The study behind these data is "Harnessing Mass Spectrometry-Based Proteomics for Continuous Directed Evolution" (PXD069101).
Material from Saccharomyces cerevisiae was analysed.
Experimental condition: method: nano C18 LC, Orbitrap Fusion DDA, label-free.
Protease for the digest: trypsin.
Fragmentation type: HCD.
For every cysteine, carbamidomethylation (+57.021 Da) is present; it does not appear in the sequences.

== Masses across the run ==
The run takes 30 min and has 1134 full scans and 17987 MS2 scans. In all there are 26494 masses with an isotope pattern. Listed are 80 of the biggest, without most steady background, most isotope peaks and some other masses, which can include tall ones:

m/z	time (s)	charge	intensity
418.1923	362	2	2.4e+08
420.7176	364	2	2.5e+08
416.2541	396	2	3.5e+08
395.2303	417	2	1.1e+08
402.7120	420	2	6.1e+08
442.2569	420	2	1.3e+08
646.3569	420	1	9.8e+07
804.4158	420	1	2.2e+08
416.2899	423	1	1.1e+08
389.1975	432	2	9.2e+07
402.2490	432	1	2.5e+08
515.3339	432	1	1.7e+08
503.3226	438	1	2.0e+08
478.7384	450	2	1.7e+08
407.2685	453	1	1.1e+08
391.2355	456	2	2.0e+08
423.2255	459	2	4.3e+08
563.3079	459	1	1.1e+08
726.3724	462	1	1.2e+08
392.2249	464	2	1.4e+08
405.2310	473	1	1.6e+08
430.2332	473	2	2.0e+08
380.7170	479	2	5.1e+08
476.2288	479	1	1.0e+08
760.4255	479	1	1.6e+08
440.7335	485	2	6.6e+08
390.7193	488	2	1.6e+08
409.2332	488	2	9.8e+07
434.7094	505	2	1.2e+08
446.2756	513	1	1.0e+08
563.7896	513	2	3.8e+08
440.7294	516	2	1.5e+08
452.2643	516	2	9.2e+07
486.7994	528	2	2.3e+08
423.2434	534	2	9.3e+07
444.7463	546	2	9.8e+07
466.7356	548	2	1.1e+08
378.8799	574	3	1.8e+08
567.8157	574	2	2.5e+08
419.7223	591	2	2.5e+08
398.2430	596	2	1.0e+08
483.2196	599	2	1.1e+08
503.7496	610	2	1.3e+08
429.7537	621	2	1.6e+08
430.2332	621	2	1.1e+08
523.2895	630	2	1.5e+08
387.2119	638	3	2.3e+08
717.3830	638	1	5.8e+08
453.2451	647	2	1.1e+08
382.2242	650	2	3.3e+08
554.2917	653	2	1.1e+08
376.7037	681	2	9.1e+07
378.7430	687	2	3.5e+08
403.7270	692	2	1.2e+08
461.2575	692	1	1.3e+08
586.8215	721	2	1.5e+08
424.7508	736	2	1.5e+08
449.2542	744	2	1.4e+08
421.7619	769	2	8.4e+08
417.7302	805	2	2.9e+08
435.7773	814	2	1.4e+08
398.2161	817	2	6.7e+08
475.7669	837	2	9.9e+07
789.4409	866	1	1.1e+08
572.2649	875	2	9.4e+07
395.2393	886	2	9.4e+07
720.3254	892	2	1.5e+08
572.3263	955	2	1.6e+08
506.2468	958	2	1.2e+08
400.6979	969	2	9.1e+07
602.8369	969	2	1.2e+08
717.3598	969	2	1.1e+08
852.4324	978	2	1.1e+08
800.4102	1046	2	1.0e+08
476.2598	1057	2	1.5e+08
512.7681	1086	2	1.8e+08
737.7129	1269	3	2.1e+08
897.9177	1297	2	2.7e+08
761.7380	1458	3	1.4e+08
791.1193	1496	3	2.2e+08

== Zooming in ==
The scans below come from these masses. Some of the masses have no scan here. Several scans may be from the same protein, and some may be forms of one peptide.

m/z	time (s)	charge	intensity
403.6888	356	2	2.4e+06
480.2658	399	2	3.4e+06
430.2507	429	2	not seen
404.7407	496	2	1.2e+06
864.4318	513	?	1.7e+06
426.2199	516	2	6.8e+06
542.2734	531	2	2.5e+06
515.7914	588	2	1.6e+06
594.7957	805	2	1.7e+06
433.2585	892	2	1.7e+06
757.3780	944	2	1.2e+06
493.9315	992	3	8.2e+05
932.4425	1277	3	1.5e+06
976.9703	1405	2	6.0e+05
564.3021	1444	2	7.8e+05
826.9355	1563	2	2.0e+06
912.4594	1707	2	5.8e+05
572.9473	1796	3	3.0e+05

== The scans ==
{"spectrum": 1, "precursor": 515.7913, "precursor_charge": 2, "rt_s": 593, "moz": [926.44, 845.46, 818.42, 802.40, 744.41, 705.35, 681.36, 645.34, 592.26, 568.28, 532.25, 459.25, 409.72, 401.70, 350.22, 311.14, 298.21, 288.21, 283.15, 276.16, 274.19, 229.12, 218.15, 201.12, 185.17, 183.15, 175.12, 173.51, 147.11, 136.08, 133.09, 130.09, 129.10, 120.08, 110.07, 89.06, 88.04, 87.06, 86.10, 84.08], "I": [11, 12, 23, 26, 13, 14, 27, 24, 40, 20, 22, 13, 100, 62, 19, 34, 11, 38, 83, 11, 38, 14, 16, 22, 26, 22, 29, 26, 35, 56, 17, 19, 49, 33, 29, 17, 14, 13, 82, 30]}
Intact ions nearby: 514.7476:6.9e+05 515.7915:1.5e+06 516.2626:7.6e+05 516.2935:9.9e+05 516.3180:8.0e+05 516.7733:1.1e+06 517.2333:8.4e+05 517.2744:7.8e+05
Call: LVHLSNGYK
Confidence: very high
Source protein: Fatty acid synthase subunit beta (FAS1, P07149)
Fragment ions:
84.08,immonium K-NH3
86.10,immonium L/I
87.06,immonium N
110.07,immonium H
129.10,y1-H2O
130.09,y1-NH3
136.08,immonium Y
147.11,y1
185.17,a2
350.22,b3
409.72,y7 2+
459.25,y8 2+
568.28,y5
681.36,y6
818.42,y7

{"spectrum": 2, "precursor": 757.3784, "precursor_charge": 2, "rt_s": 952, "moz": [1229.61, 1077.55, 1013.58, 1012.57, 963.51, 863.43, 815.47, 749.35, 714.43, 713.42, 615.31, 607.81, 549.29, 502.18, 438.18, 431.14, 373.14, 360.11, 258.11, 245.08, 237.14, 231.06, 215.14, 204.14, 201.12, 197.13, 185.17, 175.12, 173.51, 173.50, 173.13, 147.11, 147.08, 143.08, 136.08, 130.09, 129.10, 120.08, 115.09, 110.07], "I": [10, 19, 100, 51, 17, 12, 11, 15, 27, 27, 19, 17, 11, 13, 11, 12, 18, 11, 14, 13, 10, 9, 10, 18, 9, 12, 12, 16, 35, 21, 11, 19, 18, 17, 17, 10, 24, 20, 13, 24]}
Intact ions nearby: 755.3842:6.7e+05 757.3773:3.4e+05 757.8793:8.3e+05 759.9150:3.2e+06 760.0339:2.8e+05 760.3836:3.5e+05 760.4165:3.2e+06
Call: AADDEPTTPAELVGK
Confidence: very high
Source protein: Fatty acid synthase subunit beta (FAS1, P07149)
Fragment ions:
115.09,a2
129.10,y1-H2O
130.09,y1-NH3
143.08,b2
147.11,y1
204.14,y2
258.11,b3
360.11,internal DDE
373.14,b4
431.14,internal ADDE
502.18,b5
713.42,y7
1012.57,y10

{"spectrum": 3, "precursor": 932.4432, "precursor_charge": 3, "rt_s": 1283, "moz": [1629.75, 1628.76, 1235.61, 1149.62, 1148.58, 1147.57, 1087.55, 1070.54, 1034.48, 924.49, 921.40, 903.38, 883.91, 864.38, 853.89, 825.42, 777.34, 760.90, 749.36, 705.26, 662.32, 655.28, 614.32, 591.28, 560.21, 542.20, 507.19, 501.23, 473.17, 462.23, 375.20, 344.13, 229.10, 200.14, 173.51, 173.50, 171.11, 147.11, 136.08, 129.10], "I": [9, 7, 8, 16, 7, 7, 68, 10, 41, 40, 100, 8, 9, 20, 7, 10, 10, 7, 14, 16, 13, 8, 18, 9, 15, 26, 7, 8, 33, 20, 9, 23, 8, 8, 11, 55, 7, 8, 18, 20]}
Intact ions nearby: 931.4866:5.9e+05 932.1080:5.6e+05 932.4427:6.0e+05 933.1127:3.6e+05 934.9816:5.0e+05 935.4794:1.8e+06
Call: LPSTSQPNVYPMDESLIGSDAESNNK isolated at M+2
Confidence: very high
Source protein: 6-phosphogluconolactonase 3 (SOL3, P38858)
Fragment ions:
129.10,y1-H2O
136.08,immonium Y
147.11,y1
171.11,internal IG
229.10,internal PM
344.13,internal PMD
375.20,y3
462.23,y4
473.17,internal PMDE
501.23,internal PSTSQ
507.19,internal YPMD
560.21,internal PMDES
591.28,y5
614.32,b6
662.32,y6
777.34,y7
825.42,b8
853.89,y16 2+
864.38,y8
903.38,y9-H2O
921.40,y9
924.49,b9
1034.48,y10
1087.55,b10
1147.57,y11
1148.58,y11 iso1

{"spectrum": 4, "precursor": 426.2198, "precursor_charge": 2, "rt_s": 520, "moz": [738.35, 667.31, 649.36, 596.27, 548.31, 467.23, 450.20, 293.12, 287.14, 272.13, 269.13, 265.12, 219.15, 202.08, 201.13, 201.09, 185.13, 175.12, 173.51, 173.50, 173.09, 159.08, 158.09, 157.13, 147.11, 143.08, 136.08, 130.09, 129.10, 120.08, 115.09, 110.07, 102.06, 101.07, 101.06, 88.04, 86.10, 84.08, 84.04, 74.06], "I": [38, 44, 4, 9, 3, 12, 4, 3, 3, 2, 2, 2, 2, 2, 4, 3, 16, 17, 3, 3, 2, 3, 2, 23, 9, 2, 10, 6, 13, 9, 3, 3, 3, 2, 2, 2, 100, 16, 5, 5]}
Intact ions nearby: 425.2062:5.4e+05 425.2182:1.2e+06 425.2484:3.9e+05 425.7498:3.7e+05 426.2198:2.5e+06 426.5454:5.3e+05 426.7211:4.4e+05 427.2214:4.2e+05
Call: IAAEYER
Confidence: very high
Source protein: 6-phosphogluconolactonase 3 (SOL3, P38858)
Fragment ions:
84.04,immonium E-H2O
86.10,immonium L/I
102.06,immonium E
115.09,internal AA-CO
136.08,immonium Y
143.08,internal AA
157.13,a2
158.09,y1-NH3
173.09,internal AE-CO
175.12,y1
185.13,b2
201.09,internal AE
265.12,internal EY-CO
272.13,internal AAE
287.14,y2-NH3
293.12,internal EY
450.20,y3-NH3
467.23,y3
596.27,y4
667.31,y5
738.35,y6

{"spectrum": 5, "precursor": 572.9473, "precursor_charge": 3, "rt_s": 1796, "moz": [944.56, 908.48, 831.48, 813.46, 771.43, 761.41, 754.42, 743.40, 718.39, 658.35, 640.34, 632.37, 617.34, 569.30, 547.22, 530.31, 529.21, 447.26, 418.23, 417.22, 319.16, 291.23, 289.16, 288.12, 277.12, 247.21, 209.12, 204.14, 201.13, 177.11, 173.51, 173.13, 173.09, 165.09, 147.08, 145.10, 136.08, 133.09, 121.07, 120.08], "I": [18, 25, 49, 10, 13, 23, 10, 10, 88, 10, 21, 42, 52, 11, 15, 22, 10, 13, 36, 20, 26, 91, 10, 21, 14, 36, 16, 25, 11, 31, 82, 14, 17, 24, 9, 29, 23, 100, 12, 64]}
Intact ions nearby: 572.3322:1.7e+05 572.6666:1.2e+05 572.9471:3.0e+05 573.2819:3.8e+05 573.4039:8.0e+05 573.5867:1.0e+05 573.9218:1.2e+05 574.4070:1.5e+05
Call: ENYSAMIFETIVDGK
Confidence: high
Source protein: Fatty acid synthase subunit beta (FAS1, P07149)
Fragment ions:
120.08,immonium F
136.08,immonium Y
204.14,y2
319.16,y3
418.23,y4
547.22,b5-H2O
632.37,y6
743.40,y7-H2O
761.41,y7
908.48,y8

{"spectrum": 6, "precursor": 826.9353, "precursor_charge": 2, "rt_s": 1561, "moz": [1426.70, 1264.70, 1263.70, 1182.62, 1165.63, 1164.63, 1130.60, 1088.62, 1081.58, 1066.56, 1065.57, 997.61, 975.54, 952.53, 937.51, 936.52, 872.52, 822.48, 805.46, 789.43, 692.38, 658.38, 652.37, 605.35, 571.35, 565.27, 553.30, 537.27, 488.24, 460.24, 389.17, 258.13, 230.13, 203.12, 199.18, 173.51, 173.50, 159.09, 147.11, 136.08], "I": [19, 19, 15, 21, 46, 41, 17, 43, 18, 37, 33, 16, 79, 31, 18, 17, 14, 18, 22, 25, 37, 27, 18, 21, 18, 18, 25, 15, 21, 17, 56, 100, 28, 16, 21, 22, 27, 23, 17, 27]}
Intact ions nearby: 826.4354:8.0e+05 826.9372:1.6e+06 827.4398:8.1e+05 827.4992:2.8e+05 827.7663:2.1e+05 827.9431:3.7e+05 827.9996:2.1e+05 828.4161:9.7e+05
Call: LLDETEFLSPYGIR
Confidence: very high
Source protein: Uncharacterized protein YMR196W (YMR196W, Q04336)
Fragment ions:
136.08,immonium Y
199.18,a2
605.35,y5
692.38,y6
805.46,y7
952.53,y8
1081.58,y9
1182.62,y10
1426.70,y12

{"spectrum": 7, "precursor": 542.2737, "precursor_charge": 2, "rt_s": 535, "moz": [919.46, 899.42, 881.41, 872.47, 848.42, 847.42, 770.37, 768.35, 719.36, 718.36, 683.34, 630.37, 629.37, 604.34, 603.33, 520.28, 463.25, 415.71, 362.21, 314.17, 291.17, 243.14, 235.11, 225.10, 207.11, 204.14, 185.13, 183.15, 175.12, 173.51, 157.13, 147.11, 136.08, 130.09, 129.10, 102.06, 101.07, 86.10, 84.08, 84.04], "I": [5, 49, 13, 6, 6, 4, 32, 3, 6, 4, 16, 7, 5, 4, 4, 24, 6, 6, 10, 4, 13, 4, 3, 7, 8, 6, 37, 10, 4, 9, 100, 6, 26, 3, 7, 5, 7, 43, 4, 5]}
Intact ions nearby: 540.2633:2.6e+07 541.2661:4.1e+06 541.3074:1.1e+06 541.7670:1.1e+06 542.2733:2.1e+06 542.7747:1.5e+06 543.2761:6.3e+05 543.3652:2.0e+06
Call: AIESYGTASGK
Confidence: very high
Source protein: Peptidyl-prolyl cis-trans isomerase C, mitochondrial (CPR3, P25719)
Fragment ions:
84.04,immonium E-H2O
84.08,immonium K-NH3
86.10,immonium L/I
102.06,immonium E
129.10,y1-H2O
130.09,y1-NH3
136.08,immonium Y
147.11,y1
157.13,a2
185.13,b2
204.14,y2
243.14,internal IE
291.17,y3
314.17,b3
362.21,y4
463.25,y5
520.28,y6
683.34,y7
770.37,y8
881.41,y9-H2O
899.42,y9

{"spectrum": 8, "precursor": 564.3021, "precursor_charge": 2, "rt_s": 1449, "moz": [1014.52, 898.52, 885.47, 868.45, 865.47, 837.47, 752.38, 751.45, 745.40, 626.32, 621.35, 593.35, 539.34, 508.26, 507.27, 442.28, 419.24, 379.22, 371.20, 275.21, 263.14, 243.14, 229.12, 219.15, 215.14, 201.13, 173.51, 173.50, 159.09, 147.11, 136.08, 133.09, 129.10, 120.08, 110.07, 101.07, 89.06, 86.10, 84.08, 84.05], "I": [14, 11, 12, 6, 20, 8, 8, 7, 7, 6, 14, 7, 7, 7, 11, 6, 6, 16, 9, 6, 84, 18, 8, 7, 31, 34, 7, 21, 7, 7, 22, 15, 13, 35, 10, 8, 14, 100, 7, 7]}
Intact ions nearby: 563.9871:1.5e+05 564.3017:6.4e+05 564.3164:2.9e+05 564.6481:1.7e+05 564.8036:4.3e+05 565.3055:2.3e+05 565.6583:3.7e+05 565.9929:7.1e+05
Call: IEQLHPFPF
Confidence: very high
Source protein: 2-oxoglutarate dehydrogenase, mitochondrial (KGD1, P20967)
Fragment ions:
84.05,immonium E-H2O
86.10,immonium L/I
101.07,immonium Q
110.07,immonium H
120.08,immonium F
215.14,a2
243.14,b2
263.14,y2
371.20,b3
379.22,y6 2+
507.27,y4
508.26,internal EQLH
593.35,a5
621.35,b5
837.47,a7
865.47,b7
868.45,y7-NH3
885.47,y7
1014.52,y8

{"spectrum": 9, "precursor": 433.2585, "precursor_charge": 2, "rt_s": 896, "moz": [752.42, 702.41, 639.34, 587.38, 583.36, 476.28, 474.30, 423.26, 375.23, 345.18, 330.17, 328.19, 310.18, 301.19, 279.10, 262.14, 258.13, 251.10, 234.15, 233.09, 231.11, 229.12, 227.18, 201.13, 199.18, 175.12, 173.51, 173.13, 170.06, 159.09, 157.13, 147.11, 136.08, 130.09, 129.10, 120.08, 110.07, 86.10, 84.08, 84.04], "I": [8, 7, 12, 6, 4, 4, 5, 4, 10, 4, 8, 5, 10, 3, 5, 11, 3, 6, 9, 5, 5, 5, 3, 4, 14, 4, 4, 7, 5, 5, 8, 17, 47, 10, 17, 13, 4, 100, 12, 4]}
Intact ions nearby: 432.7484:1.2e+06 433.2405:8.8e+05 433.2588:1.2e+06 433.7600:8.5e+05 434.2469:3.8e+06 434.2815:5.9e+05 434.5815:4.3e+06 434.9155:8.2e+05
Call: ILTDIYK
Confidence: very high
Source protein: Mitochondrial fission 1 protein (FIS1, P40515)
Fragment ions:
84.08,immonium K-NH3
86.10,immonium L/I
129.10,y1-H2O
130.09,y1-NH3
136.08,immonium Y
147.11,y1
199.18,a2
201.13,internal DI-CO
227.18,b2
229.12,internal DI
310.18,y2
330.17,internal LTD
423.26,y3
639.34,y5
752.42,y6

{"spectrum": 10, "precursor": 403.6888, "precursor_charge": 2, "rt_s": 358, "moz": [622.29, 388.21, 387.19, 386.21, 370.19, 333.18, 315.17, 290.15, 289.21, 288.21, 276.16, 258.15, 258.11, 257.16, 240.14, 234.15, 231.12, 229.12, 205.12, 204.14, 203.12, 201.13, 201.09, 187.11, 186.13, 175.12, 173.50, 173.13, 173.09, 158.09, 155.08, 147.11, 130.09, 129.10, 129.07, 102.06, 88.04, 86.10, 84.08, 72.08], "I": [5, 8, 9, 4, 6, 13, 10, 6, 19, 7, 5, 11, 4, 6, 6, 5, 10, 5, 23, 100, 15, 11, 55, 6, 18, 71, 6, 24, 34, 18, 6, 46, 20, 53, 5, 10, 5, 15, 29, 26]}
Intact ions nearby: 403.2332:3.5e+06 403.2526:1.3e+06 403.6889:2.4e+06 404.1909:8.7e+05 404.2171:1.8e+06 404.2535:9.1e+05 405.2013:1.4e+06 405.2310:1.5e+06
Call: NASTEER
Confidence: low
Source protein: Phosphomannomutase (SEC53, P07283), if the peptide is right
Fragment ions:
102.06,immonium E
158.09,a2
175.12,y1

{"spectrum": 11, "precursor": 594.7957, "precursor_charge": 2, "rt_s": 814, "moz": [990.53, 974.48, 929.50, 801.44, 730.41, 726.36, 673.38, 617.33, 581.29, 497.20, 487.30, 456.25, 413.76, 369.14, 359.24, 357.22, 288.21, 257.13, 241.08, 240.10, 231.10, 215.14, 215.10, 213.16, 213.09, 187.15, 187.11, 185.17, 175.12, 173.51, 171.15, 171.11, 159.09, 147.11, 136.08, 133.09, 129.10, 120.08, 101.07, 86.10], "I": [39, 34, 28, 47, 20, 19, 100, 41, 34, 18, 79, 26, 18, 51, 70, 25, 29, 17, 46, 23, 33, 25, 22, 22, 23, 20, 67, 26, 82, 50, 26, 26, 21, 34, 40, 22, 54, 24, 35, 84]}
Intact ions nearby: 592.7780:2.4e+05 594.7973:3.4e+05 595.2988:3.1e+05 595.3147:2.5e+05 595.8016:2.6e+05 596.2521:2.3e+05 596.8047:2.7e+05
Call: EEQQWQAIR isolated at M+1
Confidence: high
Fragment ions:
86.10,immonium L/I
101.07,immonium Q
159.09,immonium W
175.12,y1
231.10,a2
241.08,b2-H2O
257.13,internal QQ
288.21,y2
359.24,y3
369.14,b3-H2O
487.30,y4
497.20,b4-H2O
673.38,y5
801.44,y6
929.50,y7

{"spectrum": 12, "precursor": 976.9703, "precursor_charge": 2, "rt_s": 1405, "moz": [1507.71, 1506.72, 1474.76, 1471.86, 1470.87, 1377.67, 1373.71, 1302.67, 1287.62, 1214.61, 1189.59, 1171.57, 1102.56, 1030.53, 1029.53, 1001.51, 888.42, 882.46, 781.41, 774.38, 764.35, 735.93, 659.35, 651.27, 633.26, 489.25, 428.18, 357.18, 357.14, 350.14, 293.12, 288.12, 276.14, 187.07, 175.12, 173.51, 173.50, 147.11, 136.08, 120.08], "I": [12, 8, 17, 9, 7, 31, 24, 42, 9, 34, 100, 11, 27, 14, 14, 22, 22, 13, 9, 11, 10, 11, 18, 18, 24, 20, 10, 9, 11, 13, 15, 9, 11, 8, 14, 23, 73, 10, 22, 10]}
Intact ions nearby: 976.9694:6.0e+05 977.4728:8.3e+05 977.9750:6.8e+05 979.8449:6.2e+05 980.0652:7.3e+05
Call: GEYETAISTLNDAVEQGR
Confidence: very high
Source protein: Heat shock protein STI1 (STI1, P15705)
Fragment ions:
136.08,immonium Y
175.12,y1
187.07,b2
293.12,internal EY
350.14,b3
357.18,internal VEQ
489.25,y4
633.26,b6-H2O
651.27,b6
659.35,y6
764.35,b7
774.38,y7
888.42,y8
1001.51,y9
1102.56,y10
1171.57,y11-H2O
1189.59,y11
1302.67,y12
1373.71,y13
1474.76,y14

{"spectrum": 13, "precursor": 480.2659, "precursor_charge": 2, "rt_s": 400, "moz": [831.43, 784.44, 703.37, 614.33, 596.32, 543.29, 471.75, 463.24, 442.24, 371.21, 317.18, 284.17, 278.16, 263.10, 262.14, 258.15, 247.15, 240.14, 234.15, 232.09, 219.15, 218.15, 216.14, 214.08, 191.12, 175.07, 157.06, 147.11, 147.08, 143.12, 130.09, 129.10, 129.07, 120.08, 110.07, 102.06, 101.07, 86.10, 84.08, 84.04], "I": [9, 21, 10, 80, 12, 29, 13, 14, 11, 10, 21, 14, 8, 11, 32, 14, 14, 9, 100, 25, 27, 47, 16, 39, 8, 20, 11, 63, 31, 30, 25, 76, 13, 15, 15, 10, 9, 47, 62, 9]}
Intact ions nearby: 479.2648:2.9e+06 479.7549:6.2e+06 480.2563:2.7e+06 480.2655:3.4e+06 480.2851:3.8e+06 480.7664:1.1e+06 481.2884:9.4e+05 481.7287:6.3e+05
Call: KQDEALQK
Confidence: high
Source protein: 6-phosphogluconolactonase 3 (SOL3, P38858)
Fragment ions:
84.04,immonium E-H2O
84.08,immonium K-NH3
86.10,immonium L/I
101.07,immonium Q
102.06,immonium E
129.10,y1-H2O
130.09,y1-NH3
147.11,y1
240.14,b2-NH3
258.15,y2-NH3
471.75,prec-NH3 2+
703.37,y6
831.43,y7

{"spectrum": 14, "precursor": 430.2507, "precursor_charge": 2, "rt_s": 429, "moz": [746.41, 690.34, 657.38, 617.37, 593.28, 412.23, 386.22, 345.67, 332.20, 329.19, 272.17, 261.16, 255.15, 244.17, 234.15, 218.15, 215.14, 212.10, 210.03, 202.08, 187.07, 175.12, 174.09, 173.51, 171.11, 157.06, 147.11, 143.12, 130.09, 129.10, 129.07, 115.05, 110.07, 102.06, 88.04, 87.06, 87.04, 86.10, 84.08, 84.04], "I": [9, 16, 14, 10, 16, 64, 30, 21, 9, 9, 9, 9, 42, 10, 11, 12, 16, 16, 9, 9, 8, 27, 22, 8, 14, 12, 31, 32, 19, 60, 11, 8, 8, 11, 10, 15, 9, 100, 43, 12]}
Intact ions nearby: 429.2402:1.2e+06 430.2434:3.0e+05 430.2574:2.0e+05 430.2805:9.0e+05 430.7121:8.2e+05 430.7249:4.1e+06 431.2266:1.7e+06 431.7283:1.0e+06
Call: LENDLKK
Confidence: moderate
Source protein: rRNA-processing protein EBP2 (EBP2, P36049), if the peptide is right
Fragment ions:
84.04,immonium E-H2O
84.08,immonium K-NH3
86.10,immonium L/I
87.06,immonium N
88.04,immonium D
102.06,immonium E
129.10,y1-H2O
130.09,y1-NH3
147.11,y1
215.14,a2
617.37,y5
746.41,y6

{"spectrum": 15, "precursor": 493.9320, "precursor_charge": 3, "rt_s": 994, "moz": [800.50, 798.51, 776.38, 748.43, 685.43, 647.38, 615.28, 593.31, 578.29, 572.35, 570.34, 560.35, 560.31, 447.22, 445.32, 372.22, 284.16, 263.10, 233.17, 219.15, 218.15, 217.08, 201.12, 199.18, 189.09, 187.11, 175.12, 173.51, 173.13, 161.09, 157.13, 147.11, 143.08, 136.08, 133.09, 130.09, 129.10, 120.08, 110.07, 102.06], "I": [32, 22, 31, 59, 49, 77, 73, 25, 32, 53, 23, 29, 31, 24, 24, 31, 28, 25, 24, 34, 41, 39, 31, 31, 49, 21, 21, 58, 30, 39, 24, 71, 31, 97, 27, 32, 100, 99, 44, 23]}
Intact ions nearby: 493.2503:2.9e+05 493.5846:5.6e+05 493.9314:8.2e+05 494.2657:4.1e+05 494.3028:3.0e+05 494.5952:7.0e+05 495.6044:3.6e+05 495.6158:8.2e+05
Call: QEIFDVTSN[Deamidated]GLKK
Confidence: high
Source protein: Fatty acid synthase subunit beta (FAS1, P07149)
Fragment ions:
102.06,immonium E
120.08,immonium F
129.10,y1-H2O
130.09,y1-NH3
147.11,y1
445.32,y4
560.35,y5
615.28,b5-H2O
647.38,y6
748.43,y7

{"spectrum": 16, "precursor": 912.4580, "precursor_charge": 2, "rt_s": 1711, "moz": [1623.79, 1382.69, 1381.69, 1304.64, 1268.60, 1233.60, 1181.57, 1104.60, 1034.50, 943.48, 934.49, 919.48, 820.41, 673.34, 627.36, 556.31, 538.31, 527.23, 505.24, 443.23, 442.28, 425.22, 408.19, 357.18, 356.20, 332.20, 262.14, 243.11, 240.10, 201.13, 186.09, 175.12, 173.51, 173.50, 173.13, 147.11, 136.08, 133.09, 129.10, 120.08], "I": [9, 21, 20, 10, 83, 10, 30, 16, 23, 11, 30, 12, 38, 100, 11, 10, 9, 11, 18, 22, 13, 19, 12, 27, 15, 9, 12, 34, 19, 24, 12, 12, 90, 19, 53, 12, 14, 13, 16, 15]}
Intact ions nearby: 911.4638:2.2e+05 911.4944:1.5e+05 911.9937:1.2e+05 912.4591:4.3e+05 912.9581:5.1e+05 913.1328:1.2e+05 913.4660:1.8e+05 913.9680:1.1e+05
Call: SIGGQISFDVFPAGWDK
Confidence: very high
Source protein: Phosphomannomutase (SEC53, P07283)
Fragment ions:
120.08,immonium F
129.10,y1-H2O
147.11,y1
173.13,a2
186.09,internal GQ
201.13,b2
243.11,internal GGQ
262.14,y2
356.20,internal IGGQ
425.22,b5-H2O
443.23,b5
505.24,y4
527.23,internal PAGWD
538.31,b6-H2O
556.31,b6
673.34,y6
820.41,y7
919.48,y8
1034.50,y9
1181.57,y10
1268.60,y11
1381.69,y12
1382.69,y12 iso1
1623.79,y15

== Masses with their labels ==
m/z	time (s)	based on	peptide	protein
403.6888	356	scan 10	NASTEER (uncertain)	SEC53, if the peptide is right
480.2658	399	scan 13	KQDEALQK	SOL3
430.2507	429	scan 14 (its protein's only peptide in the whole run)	LENDLKK (uncertain)	EBP2, if the peptide is right (rests on one peptide)
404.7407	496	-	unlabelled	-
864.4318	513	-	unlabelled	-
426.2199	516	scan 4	IAAEYER	SOL3
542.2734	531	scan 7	AIESYGTASGK	CPR3
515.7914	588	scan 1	LVHLSNGYK	FAS1
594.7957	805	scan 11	EEQQWQAIR isolated at M+1	-
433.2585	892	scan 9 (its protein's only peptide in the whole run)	ILTDIYK	FIS1 (rests on one peptide)
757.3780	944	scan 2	AADDEPTTPAELVGK	FAS1
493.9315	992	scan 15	QEIFDVTSN[Deamidated]GLKK	FAS1
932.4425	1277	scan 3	LPSTSQPNVYPMDESLIGSDAESNNK isolated at M+2	SOL3
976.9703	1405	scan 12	GEYETAISTLNDAVEQGR	STI1
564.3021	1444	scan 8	IEQLHPFPF	KGD1
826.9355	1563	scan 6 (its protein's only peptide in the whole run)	LLDETEFLSPYGIR	YMR196W (rests on one peptide)
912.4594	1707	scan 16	SIGGQISFDVFPAGWDK	SEC53
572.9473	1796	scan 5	ENYSAMIFETIVDGK	FAS1

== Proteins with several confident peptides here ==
- Scans 1, 2, 5 and 15: 4 peptides of Fatty acid synthase subunit beta (FAS1, P07149). These scans cover residues 49-63, 545-557, 1350-1358 and 1731-1745 of its 2051 residues.
- Scans 3, 4 and 13: 3 peptides of 6-phosphogluconolactonase 3 (SOL3, P38858). These scans cover residues 24-31 and 97-129 of its 249 residues.